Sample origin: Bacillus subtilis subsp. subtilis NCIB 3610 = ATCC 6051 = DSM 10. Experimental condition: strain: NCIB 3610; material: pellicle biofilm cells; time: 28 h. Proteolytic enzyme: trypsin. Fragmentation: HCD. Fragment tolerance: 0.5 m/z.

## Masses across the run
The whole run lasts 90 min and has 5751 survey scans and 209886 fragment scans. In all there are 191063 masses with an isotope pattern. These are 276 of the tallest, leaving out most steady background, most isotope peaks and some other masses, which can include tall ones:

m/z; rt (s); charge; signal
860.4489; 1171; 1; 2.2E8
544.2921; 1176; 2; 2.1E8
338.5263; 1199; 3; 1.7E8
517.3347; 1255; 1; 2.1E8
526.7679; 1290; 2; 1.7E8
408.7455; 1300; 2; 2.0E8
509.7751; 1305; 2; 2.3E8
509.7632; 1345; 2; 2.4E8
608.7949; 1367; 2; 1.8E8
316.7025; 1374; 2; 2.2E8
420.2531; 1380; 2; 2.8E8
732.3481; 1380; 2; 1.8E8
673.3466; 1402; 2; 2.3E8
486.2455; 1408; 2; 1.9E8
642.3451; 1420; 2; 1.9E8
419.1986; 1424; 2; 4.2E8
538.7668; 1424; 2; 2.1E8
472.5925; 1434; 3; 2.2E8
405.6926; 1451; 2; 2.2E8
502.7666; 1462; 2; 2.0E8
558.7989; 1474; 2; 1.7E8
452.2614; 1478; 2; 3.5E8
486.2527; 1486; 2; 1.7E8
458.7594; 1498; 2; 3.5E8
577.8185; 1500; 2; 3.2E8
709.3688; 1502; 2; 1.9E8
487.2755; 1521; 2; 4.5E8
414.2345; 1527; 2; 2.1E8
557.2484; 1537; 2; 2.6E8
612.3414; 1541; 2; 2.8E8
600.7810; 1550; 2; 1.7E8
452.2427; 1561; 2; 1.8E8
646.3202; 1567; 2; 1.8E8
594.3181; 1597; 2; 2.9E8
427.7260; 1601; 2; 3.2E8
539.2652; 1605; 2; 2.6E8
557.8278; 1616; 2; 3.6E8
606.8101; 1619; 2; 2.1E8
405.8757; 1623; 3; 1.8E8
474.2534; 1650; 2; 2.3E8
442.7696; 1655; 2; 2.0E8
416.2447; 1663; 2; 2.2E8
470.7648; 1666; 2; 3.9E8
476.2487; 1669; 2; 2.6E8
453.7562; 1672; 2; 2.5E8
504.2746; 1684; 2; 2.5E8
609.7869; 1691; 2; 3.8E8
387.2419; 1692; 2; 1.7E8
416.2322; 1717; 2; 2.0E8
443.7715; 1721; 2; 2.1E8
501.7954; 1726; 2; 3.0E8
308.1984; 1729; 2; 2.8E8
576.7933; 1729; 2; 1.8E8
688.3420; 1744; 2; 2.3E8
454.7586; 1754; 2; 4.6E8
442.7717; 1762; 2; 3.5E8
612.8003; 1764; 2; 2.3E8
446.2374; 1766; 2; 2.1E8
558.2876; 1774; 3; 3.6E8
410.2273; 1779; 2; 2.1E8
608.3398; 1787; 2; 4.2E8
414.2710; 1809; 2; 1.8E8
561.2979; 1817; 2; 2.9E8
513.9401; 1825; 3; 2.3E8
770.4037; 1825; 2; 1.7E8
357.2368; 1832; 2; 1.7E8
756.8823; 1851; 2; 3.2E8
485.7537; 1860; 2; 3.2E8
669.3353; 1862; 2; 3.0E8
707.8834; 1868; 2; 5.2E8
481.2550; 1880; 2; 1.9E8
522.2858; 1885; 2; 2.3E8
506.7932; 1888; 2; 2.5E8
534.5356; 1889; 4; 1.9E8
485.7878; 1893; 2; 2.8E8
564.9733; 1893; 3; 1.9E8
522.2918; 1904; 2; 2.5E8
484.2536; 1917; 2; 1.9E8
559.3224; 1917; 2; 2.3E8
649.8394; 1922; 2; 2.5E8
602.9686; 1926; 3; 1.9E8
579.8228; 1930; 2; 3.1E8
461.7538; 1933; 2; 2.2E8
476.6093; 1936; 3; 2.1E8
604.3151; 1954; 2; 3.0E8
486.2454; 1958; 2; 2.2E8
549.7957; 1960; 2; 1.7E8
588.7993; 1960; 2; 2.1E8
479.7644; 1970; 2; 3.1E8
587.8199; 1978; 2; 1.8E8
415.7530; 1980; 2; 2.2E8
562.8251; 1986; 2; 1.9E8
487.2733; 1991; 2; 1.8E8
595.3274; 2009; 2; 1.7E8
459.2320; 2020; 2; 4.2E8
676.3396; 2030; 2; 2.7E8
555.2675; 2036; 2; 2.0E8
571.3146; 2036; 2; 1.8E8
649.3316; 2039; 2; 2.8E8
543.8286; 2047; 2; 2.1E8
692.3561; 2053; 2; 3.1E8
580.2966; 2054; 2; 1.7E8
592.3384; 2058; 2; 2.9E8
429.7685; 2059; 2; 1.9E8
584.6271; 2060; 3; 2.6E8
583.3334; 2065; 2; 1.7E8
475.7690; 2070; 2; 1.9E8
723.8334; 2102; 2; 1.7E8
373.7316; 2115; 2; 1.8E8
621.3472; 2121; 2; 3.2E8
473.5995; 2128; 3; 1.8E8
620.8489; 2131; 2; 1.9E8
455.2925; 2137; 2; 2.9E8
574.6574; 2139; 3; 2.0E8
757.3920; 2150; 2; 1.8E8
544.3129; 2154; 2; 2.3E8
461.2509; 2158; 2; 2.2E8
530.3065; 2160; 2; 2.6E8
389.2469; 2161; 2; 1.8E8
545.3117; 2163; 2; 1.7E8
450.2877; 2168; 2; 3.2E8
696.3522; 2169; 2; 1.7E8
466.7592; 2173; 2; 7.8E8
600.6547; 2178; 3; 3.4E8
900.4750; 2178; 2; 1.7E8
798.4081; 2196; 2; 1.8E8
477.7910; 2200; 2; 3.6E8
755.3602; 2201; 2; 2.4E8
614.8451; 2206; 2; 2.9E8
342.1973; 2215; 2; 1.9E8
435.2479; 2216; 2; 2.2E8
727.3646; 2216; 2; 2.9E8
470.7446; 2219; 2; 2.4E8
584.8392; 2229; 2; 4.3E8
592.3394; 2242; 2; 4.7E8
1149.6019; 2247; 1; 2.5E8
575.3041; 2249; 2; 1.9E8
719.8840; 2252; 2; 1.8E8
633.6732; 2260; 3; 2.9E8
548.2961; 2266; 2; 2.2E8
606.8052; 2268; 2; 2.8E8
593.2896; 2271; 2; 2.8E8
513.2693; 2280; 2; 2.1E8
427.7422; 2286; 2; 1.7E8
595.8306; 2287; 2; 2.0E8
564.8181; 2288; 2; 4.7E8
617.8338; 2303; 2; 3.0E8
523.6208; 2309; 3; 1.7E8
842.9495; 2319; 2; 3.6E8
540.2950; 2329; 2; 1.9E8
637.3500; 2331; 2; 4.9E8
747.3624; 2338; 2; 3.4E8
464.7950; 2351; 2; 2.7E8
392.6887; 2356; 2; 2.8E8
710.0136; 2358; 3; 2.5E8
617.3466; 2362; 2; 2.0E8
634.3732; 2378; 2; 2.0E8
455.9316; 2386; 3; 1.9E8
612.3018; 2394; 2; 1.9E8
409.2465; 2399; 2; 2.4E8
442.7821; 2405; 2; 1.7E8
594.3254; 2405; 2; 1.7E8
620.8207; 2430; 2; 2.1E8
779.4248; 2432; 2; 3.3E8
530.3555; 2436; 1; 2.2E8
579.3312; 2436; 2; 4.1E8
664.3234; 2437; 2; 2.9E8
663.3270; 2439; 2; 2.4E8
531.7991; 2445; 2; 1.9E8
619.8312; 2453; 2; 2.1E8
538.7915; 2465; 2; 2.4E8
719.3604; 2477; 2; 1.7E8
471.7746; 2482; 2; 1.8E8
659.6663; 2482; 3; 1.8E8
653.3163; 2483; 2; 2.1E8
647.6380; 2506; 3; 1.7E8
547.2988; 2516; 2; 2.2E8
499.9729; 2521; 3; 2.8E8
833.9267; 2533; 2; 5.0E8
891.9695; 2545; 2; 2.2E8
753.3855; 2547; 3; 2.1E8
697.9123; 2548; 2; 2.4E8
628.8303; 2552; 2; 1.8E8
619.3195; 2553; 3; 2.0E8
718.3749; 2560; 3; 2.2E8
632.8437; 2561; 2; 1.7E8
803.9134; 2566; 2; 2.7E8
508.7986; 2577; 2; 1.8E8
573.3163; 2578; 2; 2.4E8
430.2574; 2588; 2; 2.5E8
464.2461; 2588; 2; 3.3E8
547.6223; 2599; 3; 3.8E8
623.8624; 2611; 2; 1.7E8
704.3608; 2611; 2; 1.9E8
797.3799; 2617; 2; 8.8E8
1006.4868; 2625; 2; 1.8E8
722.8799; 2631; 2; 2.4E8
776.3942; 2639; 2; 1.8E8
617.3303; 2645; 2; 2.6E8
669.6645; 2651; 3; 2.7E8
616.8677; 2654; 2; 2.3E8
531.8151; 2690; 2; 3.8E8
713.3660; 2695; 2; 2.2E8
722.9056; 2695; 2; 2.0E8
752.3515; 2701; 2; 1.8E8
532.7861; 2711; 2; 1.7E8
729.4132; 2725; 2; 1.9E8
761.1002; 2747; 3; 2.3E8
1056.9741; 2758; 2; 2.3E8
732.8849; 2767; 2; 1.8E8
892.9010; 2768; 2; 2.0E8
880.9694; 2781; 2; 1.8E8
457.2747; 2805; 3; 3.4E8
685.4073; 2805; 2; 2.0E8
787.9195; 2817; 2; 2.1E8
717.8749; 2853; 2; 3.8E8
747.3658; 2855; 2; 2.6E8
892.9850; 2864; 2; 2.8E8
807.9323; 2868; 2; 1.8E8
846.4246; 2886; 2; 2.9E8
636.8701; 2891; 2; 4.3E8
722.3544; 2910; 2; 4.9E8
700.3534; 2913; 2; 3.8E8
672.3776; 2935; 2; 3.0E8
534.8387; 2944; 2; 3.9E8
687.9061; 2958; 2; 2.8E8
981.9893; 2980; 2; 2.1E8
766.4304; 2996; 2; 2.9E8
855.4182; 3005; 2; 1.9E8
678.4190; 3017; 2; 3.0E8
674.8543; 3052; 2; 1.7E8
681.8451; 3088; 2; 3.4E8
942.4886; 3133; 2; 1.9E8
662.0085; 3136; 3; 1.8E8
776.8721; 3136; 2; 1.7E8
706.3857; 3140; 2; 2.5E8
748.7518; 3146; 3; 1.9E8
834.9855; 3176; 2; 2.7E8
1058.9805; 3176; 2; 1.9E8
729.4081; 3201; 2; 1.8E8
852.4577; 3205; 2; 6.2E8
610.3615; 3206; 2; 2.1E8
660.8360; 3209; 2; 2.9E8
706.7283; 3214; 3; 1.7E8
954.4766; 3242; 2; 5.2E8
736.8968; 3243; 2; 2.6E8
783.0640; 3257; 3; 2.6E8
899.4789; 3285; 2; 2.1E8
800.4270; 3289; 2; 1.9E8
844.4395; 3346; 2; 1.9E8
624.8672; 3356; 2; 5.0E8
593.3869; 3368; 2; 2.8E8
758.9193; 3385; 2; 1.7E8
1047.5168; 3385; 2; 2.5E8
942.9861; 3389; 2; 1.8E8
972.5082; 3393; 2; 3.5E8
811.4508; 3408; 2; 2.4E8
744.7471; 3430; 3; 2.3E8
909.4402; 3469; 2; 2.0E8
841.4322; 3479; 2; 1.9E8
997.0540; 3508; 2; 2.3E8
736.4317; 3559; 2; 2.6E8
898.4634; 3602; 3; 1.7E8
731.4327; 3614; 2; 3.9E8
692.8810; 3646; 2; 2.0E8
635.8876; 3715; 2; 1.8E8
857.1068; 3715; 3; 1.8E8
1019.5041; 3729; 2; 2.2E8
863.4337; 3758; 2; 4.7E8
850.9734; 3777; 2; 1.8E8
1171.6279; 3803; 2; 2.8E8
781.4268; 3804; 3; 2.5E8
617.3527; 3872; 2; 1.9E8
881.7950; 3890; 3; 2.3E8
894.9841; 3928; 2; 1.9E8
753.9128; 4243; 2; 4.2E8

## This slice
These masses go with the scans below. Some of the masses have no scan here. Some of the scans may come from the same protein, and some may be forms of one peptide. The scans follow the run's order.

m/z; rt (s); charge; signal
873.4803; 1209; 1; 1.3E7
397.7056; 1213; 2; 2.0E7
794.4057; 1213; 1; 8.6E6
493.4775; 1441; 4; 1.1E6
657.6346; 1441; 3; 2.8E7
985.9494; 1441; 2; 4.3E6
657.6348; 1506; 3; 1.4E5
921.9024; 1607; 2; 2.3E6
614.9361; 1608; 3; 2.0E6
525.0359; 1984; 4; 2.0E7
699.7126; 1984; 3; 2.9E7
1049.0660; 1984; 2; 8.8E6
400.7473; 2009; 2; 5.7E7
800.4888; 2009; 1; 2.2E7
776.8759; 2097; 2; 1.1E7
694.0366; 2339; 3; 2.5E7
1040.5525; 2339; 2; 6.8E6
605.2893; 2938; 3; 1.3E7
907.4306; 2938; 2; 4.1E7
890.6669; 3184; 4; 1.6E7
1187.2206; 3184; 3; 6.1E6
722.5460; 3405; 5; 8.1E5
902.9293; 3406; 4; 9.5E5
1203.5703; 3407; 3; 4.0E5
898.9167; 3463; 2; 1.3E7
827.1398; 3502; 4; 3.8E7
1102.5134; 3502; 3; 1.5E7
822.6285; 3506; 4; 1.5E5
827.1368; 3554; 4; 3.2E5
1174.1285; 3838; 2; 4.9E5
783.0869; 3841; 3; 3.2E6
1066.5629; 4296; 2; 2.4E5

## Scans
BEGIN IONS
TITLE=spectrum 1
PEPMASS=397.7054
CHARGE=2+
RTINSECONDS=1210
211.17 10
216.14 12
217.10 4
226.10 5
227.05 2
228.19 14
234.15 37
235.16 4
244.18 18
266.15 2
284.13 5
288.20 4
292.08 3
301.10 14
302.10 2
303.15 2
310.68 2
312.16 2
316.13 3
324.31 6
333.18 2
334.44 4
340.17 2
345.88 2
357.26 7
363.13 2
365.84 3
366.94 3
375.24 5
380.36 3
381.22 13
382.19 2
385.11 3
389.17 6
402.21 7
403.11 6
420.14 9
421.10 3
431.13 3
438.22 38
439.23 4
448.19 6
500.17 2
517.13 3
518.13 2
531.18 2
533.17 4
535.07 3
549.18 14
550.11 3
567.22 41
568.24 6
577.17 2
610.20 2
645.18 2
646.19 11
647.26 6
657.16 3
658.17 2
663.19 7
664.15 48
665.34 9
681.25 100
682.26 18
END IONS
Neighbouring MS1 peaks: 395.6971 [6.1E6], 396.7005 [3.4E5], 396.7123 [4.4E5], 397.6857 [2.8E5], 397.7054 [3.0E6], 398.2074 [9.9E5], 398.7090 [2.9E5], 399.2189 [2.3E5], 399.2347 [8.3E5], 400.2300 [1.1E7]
Plausible peptides:
#1 INEGFSK, 99%
Annotation:
234.15: y2
381.22: y3
438.22: y4
567.22: y5
681.25: y6
228.19: b2
357.26: b3
216.14: y2-H2O
420.14: y4-H2O
549.18: y5-H2O
211.17: b2-NH3
340.17: b3-NH3
382.19: y3 isotope
421.10: y4-H2O isotope
439.23: y4 isotope
550.11: y5-H2O isotope
568.24: y5 isotope
682.26: y6 isotope

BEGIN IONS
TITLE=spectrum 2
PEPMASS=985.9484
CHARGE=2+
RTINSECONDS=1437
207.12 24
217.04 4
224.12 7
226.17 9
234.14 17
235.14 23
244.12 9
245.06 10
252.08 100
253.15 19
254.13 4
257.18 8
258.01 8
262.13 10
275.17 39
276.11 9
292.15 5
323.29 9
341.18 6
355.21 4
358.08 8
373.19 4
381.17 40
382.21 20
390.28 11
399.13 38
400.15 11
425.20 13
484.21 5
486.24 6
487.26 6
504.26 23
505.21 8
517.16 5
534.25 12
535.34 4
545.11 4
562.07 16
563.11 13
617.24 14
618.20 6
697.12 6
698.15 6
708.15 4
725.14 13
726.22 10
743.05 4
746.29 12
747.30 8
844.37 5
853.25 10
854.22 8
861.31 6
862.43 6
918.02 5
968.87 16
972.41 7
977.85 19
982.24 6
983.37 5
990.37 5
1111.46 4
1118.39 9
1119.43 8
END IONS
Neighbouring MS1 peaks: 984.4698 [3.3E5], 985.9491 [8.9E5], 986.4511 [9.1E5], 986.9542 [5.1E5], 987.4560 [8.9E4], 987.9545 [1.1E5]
Plausible peptides:
#1 HNFYYQEQDEINDKK, 99%
Annotation:
275.17: y2
390.28: y3
504.26: y4
617.24: y5
746.29: y6
861.31: y7
1118.39: y9
252.08: b2
399.13: b3
562.07: b4
725.14: b5
853.25: b6
982.24: b7
257.18: y2-H2O
258.01: y2-NH3
373.19: y3-NH3
487.26: y4-NH3
844.37: y7-NH3
972.41: y8-NH3
234.14: b2-H2O
235.14: b2-NH3
381.17: b3-H2O
545.11: b4-NH3
708.15: b5-NH3
224.12: a2
534.25: a4
400.15: b3 isotope
505.21: y4 isotope
618.20: y5 isotope

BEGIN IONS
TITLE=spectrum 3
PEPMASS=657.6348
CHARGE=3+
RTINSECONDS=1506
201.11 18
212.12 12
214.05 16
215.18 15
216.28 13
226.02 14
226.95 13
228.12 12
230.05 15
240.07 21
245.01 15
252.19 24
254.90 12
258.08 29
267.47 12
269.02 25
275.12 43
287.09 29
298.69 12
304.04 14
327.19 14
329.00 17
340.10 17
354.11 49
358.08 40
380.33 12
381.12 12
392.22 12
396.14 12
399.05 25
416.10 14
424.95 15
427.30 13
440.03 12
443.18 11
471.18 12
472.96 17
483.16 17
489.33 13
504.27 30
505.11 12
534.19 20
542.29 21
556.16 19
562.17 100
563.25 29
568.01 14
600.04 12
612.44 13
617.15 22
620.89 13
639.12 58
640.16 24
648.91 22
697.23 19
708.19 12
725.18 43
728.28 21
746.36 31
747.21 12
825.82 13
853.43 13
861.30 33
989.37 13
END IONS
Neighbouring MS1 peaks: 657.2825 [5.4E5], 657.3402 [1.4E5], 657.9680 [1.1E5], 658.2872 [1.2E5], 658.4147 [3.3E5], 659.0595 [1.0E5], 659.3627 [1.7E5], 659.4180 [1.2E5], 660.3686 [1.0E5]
The same neutral mass as scan 2, in a different charge state. The peaks in common include scan 2's b4, b5, b6, y2, y4, y5, y6 and y7.
Plausible peptides:
#1 HNFYYQEQDEINDKK, 99%
Annotation:
275.12: y2
504.27: y4
617.15: y5
746.36: y6
861.30: y7
989.37: y8
399.05: b3
562.17: b4
725.18: b5
853.43: b6
427.30: b6++
258.08: y2-NH3
728.28: y6-H2O
381.12: b3-H2O
708.19: b5-NH3
505.11: y4 isotope
563.25: b4 isotope
747.21: y6 isotope

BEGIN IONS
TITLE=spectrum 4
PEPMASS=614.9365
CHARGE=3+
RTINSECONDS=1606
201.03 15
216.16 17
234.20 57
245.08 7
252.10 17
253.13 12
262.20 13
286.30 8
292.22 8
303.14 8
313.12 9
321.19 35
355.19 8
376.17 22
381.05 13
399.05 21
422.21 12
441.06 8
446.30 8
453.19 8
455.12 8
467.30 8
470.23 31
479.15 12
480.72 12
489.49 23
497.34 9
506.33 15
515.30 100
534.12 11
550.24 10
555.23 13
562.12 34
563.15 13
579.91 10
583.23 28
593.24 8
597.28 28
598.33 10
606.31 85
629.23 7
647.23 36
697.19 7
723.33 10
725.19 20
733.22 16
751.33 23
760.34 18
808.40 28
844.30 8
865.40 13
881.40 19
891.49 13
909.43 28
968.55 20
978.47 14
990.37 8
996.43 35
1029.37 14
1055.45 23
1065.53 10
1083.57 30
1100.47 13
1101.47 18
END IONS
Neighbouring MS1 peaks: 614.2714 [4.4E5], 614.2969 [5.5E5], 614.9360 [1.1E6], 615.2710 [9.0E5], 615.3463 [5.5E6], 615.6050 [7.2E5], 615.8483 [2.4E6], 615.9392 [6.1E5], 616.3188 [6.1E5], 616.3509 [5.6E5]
Compared with scan 2, this peptide measures about 128.09 Da lighter. Recurring here: scan 2's b2, b3, b4 and b5. Moved by the same mass: that scan's y3 to 262.20 (y2 here), y4 to 376.17 (y3 here), y7 to 733.22 (y6 here), y9 to 990.37 (y8 here).
Plausible peptides:
#1 HNFYYQEQDEINDK, 99%
Annotation:
262.20: y2
376.17: y3
733.22: y6
990.37: y8
252.10: b2
399.05: b3
562.12: b4
725.19: b5
381.05: b3-H2O
697.19: a5
563.15: b4 isotope

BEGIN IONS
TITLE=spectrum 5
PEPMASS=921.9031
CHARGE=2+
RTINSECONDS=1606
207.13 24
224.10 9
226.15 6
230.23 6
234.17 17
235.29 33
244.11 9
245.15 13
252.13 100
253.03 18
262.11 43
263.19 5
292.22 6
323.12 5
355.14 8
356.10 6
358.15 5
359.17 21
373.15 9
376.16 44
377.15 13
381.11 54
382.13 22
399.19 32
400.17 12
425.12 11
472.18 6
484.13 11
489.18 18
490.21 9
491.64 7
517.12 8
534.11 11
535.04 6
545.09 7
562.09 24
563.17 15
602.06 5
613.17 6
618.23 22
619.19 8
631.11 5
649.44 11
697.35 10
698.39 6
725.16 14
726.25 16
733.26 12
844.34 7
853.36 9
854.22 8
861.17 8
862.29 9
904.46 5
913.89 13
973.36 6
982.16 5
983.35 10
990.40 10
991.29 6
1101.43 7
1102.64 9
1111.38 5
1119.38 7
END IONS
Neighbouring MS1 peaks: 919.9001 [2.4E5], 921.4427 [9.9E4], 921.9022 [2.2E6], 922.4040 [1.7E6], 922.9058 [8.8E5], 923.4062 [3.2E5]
Same neutral mass as scan 4, in a different charge state and at about the same time. Recurring here: that scan's b2, b3, b4, b5, y2, y3, y6 and y8.
Plausible peptides:
#1 HNFYYQEQDEINDK, 99%
Annotation:
262.11: y2
376.16: y3
489.18: y4
618.23: y5
733.26: y6
990.40: y8
252.13: b2
399.19: b3
562.09: b4
725.16: b5
491.64: b7++
613.17: b9++
244.11: y2-H2O
358.15: y3-H2O
359.17: y3-NH3
472.18: y4-NH3
973.36: y8-NH3
1101.43: y9-NH3
234.17: b2-H2O
381.11: b3-H2O
545.09: b4-NH3
224.10: a2
534.11: a4
853.36: b6 or y13++
377.15: y3 isotope
400.17: b3 isotope
619.19: y5 isotope
991.29: y8 isotope

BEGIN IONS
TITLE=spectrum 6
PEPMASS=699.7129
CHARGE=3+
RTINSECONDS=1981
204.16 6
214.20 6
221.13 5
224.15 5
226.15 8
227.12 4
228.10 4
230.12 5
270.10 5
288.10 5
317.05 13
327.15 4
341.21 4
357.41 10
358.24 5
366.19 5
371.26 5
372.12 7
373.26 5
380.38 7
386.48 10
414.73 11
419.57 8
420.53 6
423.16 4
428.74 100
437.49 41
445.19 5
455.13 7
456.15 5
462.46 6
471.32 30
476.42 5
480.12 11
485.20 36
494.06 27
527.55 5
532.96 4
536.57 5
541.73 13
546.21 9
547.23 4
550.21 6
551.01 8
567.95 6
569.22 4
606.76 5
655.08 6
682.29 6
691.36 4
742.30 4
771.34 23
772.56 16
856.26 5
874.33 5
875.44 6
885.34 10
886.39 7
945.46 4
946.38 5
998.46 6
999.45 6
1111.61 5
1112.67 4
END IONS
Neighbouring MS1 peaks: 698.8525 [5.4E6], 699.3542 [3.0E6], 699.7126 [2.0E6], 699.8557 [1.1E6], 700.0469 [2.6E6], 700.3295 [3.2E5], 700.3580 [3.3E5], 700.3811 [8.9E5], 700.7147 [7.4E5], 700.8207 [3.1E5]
Plausible peptides:
#1 QLHENHNILLNPQTQLGK, 99%
Annotation:
204.16: y2
317.05: y3
445.19: y4
546.21: y5
771.34: y7
386.48: y7++
885.34: y8
998.46: y9
1111.61: y10
437.49: b7++
494.06: b8++
550.21: b9++
606.76: b10++
856.26: b7-NH3
480.12: a4
541.73: b9-NH3++ or b9-H2O++
886.39: y8 isotope
1112.67: y10 isotope

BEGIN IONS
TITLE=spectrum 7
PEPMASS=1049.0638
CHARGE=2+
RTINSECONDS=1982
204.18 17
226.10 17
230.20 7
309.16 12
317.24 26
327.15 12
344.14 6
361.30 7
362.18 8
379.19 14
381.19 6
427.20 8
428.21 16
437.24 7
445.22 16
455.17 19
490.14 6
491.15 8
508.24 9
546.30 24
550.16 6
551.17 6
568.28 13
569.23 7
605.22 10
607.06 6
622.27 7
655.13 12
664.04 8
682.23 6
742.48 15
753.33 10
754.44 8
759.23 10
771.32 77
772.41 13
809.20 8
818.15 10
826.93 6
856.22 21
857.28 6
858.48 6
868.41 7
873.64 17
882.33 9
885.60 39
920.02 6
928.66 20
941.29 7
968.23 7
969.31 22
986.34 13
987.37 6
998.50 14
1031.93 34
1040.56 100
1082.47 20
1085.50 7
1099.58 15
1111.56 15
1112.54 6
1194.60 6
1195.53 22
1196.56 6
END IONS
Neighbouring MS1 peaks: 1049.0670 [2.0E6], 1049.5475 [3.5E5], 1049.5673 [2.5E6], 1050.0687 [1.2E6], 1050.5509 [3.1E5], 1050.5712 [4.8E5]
Same neutral mass as scan 6, in a different charge state and at about the same time. Shared peaks include that scan's y2, y3, y4, y5, y7, y8, y9 and y10.
Plausible peptides:
#1 QLHENHNILLNPQTQLGK, 99%
Annotation:
204.18: y2
317.24: y3
445.22: y4
546.30: y5
771.32: y7
885.60: y8
998.50: y9
1111.56: y10
928.66: y16++
379.19: b3
508.24: b4
622.27: b5
759.23: b6
986.34: b8
1099.58: b9
427.20: y4-H2O
428.21: y4-NH3
753.33: y7-H2O
868.41: y8-NH3
361.30: b3-H2O
362.18: b3-NH3
490.14: b4-H2O
491.15: b4-NH3
605.22: b5-NH3
742.48: b6-NH3
856.22: b7-NH3
969.31: b8-NH3
1082.47: b9-NH3
1194.60: b10-H2O
1195.53: b10-NH3
772.41: y7 isotope
857.28: b7-NH3 isotope
987.37: b8 isotope
1112.54: y10 isotope
1196.56: b10-NH3 isotope

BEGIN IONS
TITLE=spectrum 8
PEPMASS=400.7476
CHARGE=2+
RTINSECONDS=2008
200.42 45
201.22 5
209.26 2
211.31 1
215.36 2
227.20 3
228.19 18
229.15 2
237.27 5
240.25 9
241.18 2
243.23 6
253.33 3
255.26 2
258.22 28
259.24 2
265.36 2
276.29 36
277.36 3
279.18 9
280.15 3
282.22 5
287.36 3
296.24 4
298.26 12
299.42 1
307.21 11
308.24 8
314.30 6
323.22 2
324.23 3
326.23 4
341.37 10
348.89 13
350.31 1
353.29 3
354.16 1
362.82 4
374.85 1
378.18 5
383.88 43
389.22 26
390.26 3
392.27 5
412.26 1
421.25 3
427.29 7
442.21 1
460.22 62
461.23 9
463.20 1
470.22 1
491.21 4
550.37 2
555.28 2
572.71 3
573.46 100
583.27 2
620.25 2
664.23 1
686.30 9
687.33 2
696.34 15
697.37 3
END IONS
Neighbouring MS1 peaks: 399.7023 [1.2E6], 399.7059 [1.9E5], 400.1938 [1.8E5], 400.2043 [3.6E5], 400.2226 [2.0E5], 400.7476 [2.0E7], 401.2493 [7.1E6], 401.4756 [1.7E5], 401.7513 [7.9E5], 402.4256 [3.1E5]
Plausible peptides:
#1 NLLAIEK, 99%
Annotation:
276.29: y2
389.22: y3
460.22: y4
573.46: y5
686.30: y6
228.19: b2
341.37: b3
258.22: y2-H2O
324.23: b3-NH3
200.42: a2
390.26: y3 isotope
461.23: y4 isotope
687.33: y6 isotope

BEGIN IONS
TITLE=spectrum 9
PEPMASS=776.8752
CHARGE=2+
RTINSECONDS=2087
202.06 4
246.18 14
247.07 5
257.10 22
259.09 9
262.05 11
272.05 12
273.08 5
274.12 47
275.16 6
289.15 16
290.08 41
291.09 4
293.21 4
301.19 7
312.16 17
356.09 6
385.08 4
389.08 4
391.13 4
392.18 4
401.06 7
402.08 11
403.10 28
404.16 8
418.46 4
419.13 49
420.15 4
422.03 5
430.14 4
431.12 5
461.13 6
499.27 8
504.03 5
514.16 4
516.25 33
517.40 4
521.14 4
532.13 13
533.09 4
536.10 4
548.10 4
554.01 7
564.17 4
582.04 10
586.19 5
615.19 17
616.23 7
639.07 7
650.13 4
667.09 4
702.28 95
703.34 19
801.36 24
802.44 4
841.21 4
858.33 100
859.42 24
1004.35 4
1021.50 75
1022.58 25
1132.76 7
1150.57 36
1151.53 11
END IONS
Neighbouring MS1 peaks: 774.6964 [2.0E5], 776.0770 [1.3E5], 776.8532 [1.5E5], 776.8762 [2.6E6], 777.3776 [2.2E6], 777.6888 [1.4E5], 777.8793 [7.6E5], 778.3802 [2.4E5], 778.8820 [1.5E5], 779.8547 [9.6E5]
Plausible peptides:
#1 IC[+57.0215]EEYGVSVNINR, 99%
Annotation:
289.15: y2
402.08: y3
516.25: y4
615.19: y5
702.28: y6
801.36: y7
858.33: y8
1021.50: y9
1150.57: y10
274.12: b2
403.10: b3
532.13: b4
272.05: y2-NH3
499.27: y4-NH3
514.16: b4-H2O
246.18: a2
404.16: b3 isotope
517.40: y4 isotope
533.09: b4 isotope
616.23: y5 isotope
703.34: y6 isotope
802.44: y7 isotope
859.42: y8 isotope
1022.58: y9 isotope

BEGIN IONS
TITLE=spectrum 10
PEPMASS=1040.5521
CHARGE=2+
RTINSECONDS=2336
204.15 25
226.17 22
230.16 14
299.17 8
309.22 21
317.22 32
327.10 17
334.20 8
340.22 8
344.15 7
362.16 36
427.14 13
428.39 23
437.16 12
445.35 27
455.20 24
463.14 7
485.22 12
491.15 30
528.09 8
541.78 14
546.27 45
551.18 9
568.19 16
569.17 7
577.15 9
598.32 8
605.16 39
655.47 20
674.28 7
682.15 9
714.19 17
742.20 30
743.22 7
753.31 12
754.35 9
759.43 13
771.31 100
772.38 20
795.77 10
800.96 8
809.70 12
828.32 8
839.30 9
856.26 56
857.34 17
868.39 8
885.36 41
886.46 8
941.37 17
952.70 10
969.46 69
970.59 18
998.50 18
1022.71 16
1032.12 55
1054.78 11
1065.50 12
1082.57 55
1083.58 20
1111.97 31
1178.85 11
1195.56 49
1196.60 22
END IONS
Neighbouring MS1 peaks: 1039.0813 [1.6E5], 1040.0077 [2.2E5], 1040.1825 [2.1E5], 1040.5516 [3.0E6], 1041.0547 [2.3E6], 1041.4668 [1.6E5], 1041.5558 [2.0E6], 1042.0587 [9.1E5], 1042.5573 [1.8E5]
Relative to scan 7, the neutral mass is about 17.02 Da lighter. Shared peaks include scan 7's y2, y3, y4, y5, y7, y8 and y9. Shifted by that mass: scan 7's b3 to 362.16, b4 to 491.15, b5 to 605.16, b6 to 742.20, b8 to 969.46.
Plausible peptides:
#1 [-17.0265]-QLHENHNILLNPQTQLGK, 99%
Annotation:
204.15: y2
317.22: y3
445.35: y4
546.27: y5
674.28: y6
771.31: y7
885.36: y8
998.50: y9
362.16: b3
491.15: b4
605.16: b5
742.20: b6
856.26: b7
969.46: b8
1082.57: b9
1195.56: b10
655.47: b11++
299.17: y3-H2O
427.14: y4-H2O
753.31: y7-H2O
868.39: y8-NH3
344.15: b3-H2O
839.30: b7-NH3
1065.50: b9-NH3
334.20: a3
463.14: a4
577.15: a5
714.19: a6
828.32: a7
941.37: a8
743.22: b6 isotope
772.38: y7 isotope
857.34: b7 isotope
886.46: y8 isotope
970.59: b8 isotope
1083.58: b9 isotope
1196.60: b10 isotope

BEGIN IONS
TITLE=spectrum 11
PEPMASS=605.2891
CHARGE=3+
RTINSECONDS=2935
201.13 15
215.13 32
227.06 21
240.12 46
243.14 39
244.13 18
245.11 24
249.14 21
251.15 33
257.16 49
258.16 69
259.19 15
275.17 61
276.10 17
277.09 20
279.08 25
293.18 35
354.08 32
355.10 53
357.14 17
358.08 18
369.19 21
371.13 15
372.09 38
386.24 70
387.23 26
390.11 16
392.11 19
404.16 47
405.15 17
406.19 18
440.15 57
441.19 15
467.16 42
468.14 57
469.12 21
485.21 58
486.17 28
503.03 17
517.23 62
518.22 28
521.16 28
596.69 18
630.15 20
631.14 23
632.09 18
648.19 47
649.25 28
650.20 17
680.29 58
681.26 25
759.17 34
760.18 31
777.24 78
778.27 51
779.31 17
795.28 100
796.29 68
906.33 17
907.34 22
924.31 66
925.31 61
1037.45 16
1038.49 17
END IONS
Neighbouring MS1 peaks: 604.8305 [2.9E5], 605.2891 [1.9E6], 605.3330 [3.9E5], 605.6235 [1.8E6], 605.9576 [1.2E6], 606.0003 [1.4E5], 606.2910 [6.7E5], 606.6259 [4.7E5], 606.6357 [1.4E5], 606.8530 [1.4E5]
Plausible peptides:
#1 QQDIYELEDYLEQK, 99%
Annotation:
275.17: y2
404.16: y3
517.23: y4
680.29: y5
795.28: y6
924.31: y7
1037.45: y8
372.09: b3
485.21: b4
648.19: b5
777.24: b6
906.33: y7-H2O
907.34: y7-NH3
354.08: b3-H2O
355.10: b3-NH3
467.16: b4-H2O
468.14: b4-NH3
630.15: b5-H2O
257.16: b2 or y2-H2O
405.15: y3 isotope
469.12: b4-NH3 isotope
518.22: y4 isotope
681.26: y5 isotope

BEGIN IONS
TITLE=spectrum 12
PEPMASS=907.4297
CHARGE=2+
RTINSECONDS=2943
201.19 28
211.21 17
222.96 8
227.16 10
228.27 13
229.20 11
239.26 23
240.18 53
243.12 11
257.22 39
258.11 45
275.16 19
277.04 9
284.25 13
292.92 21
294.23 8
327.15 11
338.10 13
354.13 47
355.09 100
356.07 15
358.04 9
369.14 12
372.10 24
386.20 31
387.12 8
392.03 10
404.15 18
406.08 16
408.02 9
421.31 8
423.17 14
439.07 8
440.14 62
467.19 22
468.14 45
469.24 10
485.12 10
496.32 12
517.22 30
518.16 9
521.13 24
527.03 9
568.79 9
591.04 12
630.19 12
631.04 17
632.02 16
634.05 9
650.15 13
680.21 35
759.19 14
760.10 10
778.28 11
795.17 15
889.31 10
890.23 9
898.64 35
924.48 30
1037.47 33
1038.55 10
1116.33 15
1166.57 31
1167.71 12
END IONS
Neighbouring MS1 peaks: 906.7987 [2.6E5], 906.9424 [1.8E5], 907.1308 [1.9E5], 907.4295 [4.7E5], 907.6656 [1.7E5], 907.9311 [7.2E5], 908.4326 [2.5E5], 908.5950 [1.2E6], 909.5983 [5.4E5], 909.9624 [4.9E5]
Same neutral mass as scan 11, at another charge and at about the same time. Recurring here: scan 11's b3, b4, y2, y3, y4, y5, y7 and y8.
Plausible peptides:
#1 QQDIYELEDYLEQK, 99%
Annotation:
275.16: y2
404.15: y3
517.22: y4
680.21: y5
924.48: y7
1037.47: y8
1166.57: y9
372.10: b3
485.12: b4
258.11: y2-NH3
386.20: y3-H2O
778.28: y6-NH3
354.13: b3-H2O
355.09: b3-NH3
467.19: b4-H2O
468.14: b4-NH3
630.19: b5-H2O
257.22: b2 or y2-H2O
898.64: prec-H2O++
356.07: b3-NH3 isotope
469.24: b4-NH3 isotope
518.16: y4 isotope
1038.55: y8 isotope
1167.71: y9 isotope

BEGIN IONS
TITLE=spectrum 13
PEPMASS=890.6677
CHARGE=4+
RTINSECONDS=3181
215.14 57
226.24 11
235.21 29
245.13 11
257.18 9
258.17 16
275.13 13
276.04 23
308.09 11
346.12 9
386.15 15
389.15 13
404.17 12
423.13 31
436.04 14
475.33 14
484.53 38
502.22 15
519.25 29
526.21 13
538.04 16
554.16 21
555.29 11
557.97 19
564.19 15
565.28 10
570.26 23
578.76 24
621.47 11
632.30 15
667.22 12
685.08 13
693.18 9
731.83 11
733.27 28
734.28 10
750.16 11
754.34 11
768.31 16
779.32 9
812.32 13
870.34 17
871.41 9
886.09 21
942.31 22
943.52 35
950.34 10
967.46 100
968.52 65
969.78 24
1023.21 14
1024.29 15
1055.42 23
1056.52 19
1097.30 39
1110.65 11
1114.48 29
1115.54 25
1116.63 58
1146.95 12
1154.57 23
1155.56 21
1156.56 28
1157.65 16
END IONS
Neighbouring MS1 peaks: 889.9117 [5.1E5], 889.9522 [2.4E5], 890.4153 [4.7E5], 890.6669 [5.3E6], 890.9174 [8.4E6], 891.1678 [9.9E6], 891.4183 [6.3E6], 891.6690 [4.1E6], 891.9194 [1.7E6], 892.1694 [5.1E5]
Plausible peptides:
#1 TLSTVEHPQYIVFC[+57.0215]DFDETYFPHTIDEQK, 99%
Annotation:
275.13: y2
404.17: y3
519.25: y4
632.30: y5
733.27: y6
870.34: y7
967.46: y8
484.53: y8++
1114.48: y9
557.97: y9++
754.34: y12++
1023.21: y16++
215.14: b2
502.22: b5
768.31: b7
1156.56: b10
578.76: b10++
685.08: b12++
969.78: b16++
257.18: y2-H2O
258.17: y2-NH3
734.28: y6 isotope
871.41: y7 isotope
968.52: y8 isotope
1115.54: y9 isotope
1157.65: b10 isotope

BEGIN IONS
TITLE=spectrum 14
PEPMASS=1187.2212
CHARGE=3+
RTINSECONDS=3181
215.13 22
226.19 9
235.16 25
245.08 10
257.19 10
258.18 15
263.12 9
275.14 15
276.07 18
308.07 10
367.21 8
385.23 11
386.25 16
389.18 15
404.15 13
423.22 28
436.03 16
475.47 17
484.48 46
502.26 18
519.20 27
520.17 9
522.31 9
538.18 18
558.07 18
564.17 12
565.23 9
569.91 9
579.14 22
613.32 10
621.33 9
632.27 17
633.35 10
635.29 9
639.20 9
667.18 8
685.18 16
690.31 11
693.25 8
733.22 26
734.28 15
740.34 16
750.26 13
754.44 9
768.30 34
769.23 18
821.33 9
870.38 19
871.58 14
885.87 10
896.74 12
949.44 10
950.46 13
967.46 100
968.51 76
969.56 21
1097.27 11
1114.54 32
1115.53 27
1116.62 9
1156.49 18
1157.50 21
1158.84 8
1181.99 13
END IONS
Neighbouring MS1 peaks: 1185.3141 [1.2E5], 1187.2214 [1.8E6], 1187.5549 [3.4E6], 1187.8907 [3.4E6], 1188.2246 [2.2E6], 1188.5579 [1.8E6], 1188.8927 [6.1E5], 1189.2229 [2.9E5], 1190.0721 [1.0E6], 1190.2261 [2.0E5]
Same neutral mass as scan 13, in a different charge state and at about the same time. Recurring here: that scan's y4, y5, y6, y7, y8, y8++, y9 and y12++.
Plausible peptides:
#1 TLSTVEHPQYIVFC[+57.0215]DFDETYFPHTIDEQK, 99%
Annotation:
275.14: y2
404.15: y3
519.20: y4
632.27: y5
733.22: y6
367.21: y6++
870.38: y7
967.46: y8
484.48: y8++
1114.54: y9
754.44: y12++
885.87: y14++
215.13: b2
502.26: b5
768.30: b7
1156.49: b10
635.29: b11++
949.44: y8-H2O
950.46: y8-NH3
613.32: b6-H2O
740.34: a7
520.17: y4 isotope
734.28: y6 isotope
769.23: b7 isotope
871.58: y7 isotope
968.51: y8 isotope
1115.53: y9 isotope

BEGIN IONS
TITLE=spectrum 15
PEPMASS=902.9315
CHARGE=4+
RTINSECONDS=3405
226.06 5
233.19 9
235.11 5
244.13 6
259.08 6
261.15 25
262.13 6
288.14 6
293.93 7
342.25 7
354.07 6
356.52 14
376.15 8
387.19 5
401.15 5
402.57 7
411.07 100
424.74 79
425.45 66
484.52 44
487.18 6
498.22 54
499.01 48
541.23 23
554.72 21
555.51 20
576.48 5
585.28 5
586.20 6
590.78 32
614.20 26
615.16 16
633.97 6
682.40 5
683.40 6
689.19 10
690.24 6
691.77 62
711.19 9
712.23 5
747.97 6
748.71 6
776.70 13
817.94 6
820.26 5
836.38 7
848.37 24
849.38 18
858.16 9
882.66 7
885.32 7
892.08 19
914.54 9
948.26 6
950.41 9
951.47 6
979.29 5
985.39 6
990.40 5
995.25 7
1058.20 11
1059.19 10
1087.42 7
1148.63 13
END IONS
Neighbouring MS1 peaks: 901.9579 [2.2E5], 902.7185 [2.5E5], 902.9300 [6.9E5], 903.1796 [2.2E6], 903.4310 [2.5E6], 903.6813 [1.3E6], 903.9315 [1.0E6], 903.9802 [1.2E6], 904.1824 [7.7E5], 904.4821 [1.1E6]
Plausible peptides:
#1 FRYFPHFIASDLGTEITYFSEHNFGQQDNK, 99%
Annotation:
261.15: y2
376.15: y3
689.19: y6
836.38: y7
950.41: y8
1087.42: y9
858.16: y14++
914.54: y15++
1058.20: y18++
711.19: b5
356.52: b5++
848.37: b6
424.74: b6++
498.22: b7++
554.72: b8++
590.78: b9++
633.97: b10++
691.77: b11++
747.97: b12++
244.13: y2-NH3
487.18: y4-NH3
614.20: b4 or y5-H2O
690.24: y6 isotope
712.23: b5 isotope
951.47: y8 isotope

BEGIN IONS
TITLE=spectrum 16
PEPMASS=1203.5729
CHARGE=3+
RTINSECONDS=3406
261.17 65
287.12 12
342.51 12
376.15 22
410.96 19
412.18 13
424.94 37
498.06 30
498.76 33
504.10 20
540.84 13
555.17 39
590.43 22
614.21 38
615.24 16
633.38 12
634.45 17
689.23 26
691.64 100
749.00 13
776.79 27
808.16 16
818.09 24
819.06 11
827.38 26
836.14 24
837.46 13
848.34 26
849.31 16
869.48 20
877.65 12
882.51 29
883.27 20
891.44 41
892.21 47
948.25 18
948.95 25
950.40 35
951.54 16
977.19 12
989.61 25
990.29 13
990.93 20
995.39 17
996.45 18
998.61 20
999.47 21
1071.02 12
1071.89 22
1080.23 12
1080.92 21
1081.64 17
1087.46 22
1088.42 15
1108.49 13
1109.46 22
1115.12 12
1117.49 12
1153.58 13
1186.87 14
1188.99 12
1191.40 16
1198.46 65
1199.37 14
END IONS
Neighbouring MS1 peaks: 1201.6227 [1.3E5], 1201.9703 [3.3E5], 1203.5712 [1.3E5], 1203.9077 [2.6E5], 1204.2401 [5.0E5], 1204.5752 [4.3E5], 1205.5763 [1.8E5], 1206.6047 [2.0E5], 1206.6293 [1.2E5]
The same neutral mass as scan 15, at another charge and at about the same time. Shared peaks include scan 15's b8++, b9++, b11++, y2, y3, y6, y8 and y9.
Plausible peptides:
#1 FRYFPHFIASDLGTEITYFSEHNFGQQDNK, 99%
Annotation:
261.17: y2
376.15: y3
504.10: y4
689.23: y6
950.40: y8
1087.46: y9
614.21: b4
848.34: b6
424.94: b6++
995.39: b7
1108.49: b8
555.17: b8++
590.43: b9++
691.64: b11++
891.44: b15++
948.25: b16++
998.61: b17++
1080.23: b18++
1153.58: b19++
287.12: b2-NH3
882.51: b15-H2O++
989.61: b17-H2O++
1071.02: b18-H2O++
849.31: b6 isotope
951.54: y8 isotope
1088.42: y9 isotope

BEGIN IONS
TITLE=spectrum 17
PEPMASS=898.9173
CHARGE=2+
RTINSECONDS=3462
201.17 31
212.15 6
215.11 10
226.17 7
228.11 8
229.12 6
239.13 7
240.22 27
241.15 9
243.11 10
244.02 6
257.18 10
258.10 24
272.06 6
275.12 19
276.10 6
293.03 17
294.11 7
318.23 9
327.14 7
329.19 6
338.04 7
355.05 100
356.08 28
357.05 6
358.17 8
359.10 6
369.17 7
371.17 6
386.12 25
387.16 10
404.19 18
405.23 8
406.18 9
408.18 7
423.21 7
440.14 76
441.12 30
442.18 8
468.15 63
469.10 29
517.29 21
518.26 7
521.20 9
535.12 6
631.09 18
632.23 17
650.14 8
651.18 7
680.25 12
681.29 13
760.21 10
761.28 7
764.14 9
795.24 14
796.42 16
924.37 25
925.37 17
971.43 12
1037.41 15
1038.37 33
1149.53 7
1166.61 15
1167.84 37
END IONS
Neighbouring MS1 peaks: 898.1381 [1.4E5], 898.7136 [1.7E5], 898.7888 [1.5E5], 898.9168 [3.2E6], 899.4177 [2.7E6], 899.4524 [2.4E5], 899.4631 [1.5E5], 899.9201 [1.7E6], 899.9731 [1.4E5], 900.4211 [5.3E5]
Relative to scan 12, the neutral mass is about 17.02 Da lighter. Recurring here: that scan's y2, y3, y4, y5, y7, y8 and y9. Shifted by that mass: that scan's b3 to 355.05, b4 to 468.15.
Plausible peptides:
#1 [-17.0265]-QQDIYELEDYLEQK, 99%
Annotation:
275.12: y2
404.19: y3
517.29: y4
680.25: y5
795.24: y6
924.37: y7
1037.41: y8
1166.61: y9
355.05: b3
468.15: b4
631.09: b5
760.21: b6
257.18: y2-H2O
258.10: y2-NH3
386.12: y3-H2O
1149.53: y9-NH3
338.04: b3-NH3
212.15: a2
327.14: a3
440.14: a4
356.08: b3 isotope
518.26: y4 isotope
925.37: y7 isotope

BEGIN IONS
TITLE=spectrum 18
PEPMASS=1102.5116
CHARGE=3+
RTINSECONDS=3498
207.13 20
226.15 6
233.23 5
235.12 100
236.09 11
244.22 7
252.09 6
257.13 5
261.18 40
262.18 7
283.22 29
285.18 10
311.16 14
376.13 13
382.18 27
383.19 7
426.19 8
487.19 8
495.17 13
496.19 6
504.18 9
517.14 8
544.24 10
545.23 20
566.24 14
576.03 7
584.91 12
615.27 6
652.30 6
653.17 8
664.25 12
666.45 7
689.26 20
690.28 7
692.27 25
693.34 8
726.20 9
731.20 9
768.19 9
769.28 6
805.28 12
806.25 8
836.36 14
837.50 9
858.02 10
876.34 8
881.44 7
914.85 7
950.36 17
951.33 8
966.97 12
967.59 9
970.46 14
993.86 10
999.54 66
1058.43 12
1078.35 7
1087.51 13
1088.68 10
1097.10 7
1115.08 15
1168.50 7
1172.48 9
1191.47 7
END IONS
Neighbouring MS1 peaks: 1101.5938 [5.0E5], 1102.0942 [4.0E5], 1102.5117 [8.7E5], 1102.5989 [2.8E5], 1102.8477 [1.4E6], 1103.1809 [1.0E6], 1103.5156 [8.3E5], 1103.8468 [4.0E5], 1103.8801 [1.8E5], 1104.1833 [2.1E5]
Compared with scan 16, the neutral mass is about 303.18 Da lighter. The peaks in common include scan 16's y2, y3, y4, y6, y8 and y9. Moved by the same mass: scan 16's b4 to 311.16 (b2 here), b6 to 545.23 (b4 here), b7 to 692.27 (b5 here), b8 to 805.28 (b6 here).
Plausible peptides:
#1 YFPHFIASDLGTEITYFSEHNFGQQDNK, 99%
Annotation:
261.18: y2
376.13: y3
504.18: y4
689.26: y6
836.36: y7
950.36: y8
1087.51: y9
544.24: y9++
652.30: y11++
858.02: y14++
914.85: y15++
653.17: y16+++
1058.43: y18++
1172.48: y20++
966.97: y25+++
999.54: y26+++
311.16: b2
545.23: b4
692.27: b5
805.28: b6
876.34: b7
1078.35: b9
1191.47: b10
487.19: y4-NH3
615.27: y5-NH3
664.25: a5
690.28: y6 isotope
693.34: b5 isotope
806.25: b6 isotope
837.50: y7 isotope
951.33: y8 isotope
1088.68: y9 isotope

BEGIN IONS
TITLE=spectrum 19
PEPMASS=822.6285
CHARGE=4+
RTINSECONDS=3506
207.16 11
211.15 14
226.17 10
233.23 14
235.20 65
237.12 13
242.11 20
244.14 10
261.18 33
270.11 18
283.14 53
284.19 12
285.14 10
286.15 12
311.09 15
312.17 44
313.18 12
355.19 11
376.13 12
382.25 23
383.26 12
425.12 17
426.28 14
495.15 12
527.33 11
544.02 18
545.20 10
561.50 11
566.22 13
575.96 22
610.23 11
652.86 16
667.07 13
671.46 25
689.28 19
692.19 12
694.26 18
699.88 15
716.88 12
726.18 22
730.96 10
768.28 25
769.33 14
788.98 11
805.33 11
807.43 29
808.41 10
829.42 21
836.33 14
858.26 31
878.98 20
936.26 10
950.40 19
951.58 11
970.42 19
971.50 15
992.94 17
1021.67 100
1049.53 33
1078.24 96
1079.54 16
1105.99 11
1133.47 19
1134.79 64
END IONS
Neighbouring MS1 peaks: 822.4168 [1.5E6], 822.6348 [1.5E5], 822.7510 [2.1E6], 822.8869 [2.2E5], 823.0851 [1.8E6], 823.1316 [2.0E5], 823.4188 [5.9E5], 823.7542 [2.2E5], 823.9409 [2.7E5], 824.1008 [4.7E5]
Plausible peptides:
#1 YFPHFIASDLGT[-18.0106]EITYFSEHNFGQQDNK, 40%
#2 YFPHFIASDLGTE[-18.0106]ITYFSEHNFGQQDNK, 20%
#3 YFPHFIASDLGTEIT[-18.0106]YFSEHNFGQQDNK, 10%
#4 YFPHFIAS[-18.0106]DLGTEITYFSEHNFGQQDNK, 5%
Annotation (best match):
261.18: y2
376.13: y3
689.28: y6
836.33: y7
950.40: y8
807.43: y13++
858.26: y14++
699.88: y18+++
311.09: b2
692.19: b5
805.33: b6
1078.24: b9
730.96: b13++
992.94: b17++
244.14: y2-NH3
283.14: a2
951.58: y8 isotope

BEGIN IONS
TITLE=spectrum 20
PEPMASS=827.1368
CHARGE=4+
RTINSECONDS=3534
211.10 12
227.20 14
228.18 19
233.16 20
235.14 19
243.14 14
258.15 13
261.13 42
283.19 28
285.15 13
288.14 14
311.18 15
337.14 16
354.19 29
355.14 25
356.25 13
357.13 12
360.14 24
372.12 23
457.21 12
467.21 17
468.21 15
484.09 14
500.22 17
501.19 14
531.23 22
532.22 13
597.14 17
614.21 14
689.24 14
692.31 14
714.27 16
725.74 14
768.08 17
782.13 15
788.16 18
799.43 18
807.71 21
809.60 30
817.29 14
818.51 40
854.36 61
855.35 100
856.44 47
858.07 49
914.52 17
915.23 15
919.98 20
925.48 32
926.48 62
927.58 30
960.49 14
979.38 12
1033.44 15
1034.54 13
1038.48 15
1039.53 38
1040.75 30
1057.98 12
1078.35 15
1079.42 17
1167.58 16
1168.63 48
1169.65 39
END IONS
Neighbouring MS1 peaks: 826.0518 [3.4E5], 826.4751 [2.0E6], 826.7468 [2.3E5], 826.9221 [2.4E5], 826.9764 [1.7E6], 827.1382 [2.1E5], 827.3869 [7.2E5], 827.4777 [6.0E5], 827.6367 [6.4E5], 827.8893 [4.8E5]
The same neutral mass as scan 18, in a different charge state. Shared peaks include scan 18's b2, b5, b9, y2, y6, y14++, y15++ and y18++.
Plausible peptides:
#1 YFPHFIASDLGTEITYFSEHNFGQQDNK, 90%
Annotation:
261.13: y2
689.24: y6
858.07: y14++
914.52: y15++
979.38: y16++
1057.98: y18++
311.18: b2
692.31: b5
1078.35: b9
243.14: y2-H2O
614.21: y5-H2O
283.19: a2

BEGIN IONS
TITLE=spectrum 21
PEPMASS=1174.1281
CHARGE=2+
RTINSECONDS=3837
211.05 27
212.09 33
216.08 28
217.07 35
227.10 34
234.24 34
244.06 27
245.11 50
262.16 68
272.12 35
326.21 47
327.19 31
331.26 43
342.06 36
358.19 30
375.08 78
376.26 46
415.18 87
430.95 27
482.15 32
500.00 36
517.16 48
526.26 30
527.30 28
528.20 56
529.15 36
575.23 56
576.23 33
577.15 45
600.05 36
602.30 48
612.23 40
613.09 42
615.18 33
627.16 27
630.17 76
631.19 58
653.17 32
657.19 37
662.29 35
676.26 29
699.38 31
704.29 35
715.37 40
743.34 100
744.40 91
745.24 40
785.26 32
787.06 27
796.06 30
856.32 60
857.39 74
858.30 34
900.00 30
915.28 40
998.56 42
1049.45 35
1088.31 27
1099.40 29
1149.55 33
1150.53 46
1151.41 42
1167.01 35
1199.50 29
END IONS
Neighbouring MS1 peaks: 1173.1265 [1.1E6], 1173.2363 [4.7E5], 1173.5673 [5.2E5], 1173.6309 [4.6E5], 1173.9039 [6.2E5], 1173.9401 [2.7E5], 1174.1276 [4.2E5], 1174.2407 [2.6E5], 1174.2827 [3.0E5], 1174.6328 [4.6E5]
Plausible peptides:
#1 SKDGELIIGWVTGSSIESILDK, 50%
#2 SKDGELIIGWVTGSSIESIIDK, 50%
Annotation (best match):
262.16: y2
375.08: y3
575.23: y5
704.29: y6
1149.55: y11
216.08: b2
331.26: b3
517.16: b5
630.17: b6
743.34: b7
856.32: b8
1099.40: b10
244.06: y2-H2O
612.23: b6-H2O

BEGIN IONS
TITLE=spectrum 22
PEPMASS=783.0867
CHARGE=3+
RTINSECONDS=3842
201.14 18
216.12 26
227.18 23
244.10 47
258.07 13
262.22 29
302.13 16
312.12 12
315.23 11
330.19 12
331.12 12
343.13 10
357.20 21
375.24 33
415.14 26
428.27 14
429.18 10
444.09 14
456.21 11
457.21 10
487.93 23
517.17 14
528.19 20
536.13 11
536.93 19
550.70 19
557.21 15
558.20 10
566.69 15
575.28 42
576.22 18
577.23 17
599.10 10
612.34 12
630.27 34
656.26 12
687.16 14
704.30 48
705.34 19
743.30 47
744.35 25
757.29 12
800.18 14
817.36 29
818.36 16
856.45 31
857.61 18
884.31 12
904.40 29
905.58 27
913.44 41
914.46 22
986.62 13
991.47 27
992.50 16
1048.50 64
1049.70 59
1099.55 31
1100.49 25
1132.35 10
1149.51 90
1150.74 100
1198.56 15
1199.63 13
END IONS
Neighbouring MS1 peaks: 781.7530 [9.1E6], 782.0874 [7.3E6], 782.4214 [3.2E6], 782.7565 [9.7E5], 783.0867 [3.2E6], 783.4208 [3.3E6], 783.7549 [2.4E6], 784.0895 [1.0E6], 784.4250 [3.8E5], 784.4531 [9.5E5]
Plausible peptides:
#1 SKDGELIIGWVTGSSIESILDK, 50%
#2 SKDGELIIGWVTGSSIESIIDK, 50%
Annotation (best match):
262.22: y2
375.24: y3
575.28: y5
704.30: y6
817.36: y7
904.40: y8
991.47: y9
1048.50: y10
1149.51: y11
216.12: b2
331.12: b3
517.17: b5
630.27: b6
743.30: b7
856.45: b8
913.44: b9
1099.55: b10
1198.56: b11
244.10: y2-H2O
357.20: y3-H2O
612.34: b6-H2O
576.22: y5 isotope
705.34: y6 isotope
744.35: b7 isotope
818.36: y7 isotope
857.61: b8 isotope
914.46: b9 isotope
992.50: y9 isotope
1100.49: b10 isotope
1199.63: b11 isotope

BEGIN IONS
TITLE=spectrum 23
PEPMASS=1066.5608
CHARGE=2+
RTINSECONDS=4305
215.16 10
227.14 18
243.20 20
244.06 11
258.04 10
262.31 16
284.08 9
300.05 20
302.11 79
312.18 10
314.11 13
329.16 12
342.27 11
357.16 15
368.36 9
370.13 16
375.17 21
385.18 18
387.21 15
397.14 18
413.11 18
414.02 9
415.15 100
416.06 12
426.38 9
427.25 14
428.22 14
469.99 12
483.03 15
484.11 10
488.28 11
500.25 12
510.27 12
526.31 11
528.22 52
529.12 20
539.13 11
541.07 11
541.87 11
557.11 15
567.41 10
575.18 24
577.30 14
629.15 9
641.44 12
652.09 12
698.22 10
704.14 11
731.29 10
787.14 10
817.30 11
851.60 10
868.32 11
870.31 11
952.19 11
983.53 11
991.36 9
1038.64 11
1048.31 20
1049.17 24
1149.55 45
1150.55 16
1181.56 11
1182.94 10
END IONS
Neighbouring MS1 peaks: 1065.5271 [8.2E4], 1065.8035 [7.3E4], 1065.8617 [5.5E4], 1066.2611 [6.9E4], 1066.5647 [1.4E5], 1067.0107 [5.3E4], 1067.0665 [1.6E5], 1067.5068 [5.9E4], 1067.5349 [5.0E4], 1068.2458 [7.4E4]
Plausible peptides:
#1 DGELIIGWVTGSSIESILDK, 50%
#2 DGELIIGWVTGSSIESIIDK, 50%
Annotation (best match):
375.17: y3
488.28: y4
817.30: y7
991.36: y9
1149.55: y11
302.11: b3
415.15: b4
528.22: b5
641.44: b6
698.22: b7
983.53: b9
357.16: y3-H2O
284.08: b3-H2O
397.14: b4-H2O
510.27: b5-H2O
387.21: a4
500.25: a5
575.18: y5 or y11++
416.06: b4 isotope
529.12: b5 isotope
1150.55: y11 isotope

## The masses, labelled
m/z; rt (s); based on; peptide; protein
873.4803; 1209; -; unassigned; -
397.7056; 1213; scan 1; INEGFSK; ntdB (or a close relative)
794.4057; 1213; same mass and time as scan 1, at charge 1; INEGFSK; ntdB (or a close relative)
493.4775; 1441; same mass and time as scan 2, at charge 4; HNFYYQEQDEINDKK; ntdB
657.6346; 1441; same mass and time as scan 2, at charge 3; HNFYYQEQDEINDKK; ntdB
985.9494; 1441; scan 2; HNFYYQEQDEINDKK; ntdB
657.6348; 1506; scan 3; HNFYYQEQDEINDKK; ntdB
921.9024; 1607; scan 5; HNFYYQEQDEINDK; ntdB
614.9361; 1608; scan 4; HNFYYQEQDEINDK; ntdB
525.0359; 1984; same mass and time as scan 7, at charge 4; QLHENHNILLNPQTQLGK; ntdB
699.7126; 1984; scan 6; QLHENHNILLNPQTQLGK; ntdB
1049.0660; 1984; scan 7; QLHENHNILLNPQTQLGK; ntdB
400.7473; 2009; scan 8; NLLAIEK; ntdB
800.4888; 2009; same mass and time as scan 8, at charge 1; NLLAIEK; ntdB
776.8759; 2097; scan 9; IC[+57.0215]EEYGVSVNINR; ntdB
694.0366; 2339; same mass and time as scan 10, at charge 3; [-17.0265]-QLHENHNILLNPQTQLGK; ntdB
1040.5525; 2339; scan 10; [-17.0265]-QLHENHNILLNPQTQLGK; ntdB
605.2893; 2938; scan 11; QQDIYELEDYLEQK; ntdB
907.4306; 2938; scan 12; QQDIYELEDYLEQK; ntdB
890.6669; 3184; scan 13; TLSTVEHPQYIVFC[+57.0215]DFDETYFPHTIDEQK; ntdB
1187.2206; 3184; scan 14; TLSTVEHPQYIVFC[+57.0215]DFDETYFPHTIDEQK; ntdB
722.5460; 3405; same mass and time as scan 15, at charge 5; FRYFPHFIASDLGTEITYFSEHNFGQQDNK; ntdB
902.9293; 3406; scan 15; FRYFPHFIASDLGTEITYFSEHNFGQQDNK; ntdB
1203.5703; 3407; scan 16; FRYFPHFIASDLGTEITYFSEHNFGQQDNK; ntdB
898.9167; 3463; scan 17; [-17.0265]-QQDIYELEDYLEQK; ntdB
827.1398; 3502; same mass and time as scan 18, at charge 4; YFPHFIASDLGTEITYFSEHNFGQQDNK; ntdB
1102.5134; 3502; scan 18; YFPHFIASDLGTEITYFSEHNFGQQDNK; ntdB
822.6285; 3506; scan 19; YFPHFIASDLGT[-18.0106]EITYFSEHNFGQQDNK (only a guess); ntdB, if the peptide is right
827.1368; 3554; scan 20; YFPHFIASDLGTEITYFSEHNFGQQDNK; ntdB
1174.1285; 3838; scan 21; SKDGELIIGWVTGSSIESILDK (I or L uncertain); ntdB
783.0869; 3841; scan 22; SKDGELIIGWVTGSSIESILDK (I or L uncertain); ntdB
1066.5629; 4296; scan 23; DGELIIGWVTGSSIESILDK (I or L uncertain); ntdB

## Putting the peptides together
- Scans 1, 2, 3, 4, 5, 6, 7, 8, 9, 10, 11, 12, 13, 14, 15, 16, 17, 18, 20, 21, 22 and 23: 12 peptides of Kanosamine-6-phosphate phosphatase (ntdB, O07565). These scans cover residues 11-75, 81-110, 115-121, 130-147 and 152-186 of its 282 residues. 1 of the peptides could also come from a close relative. Scan 19 may belong here too.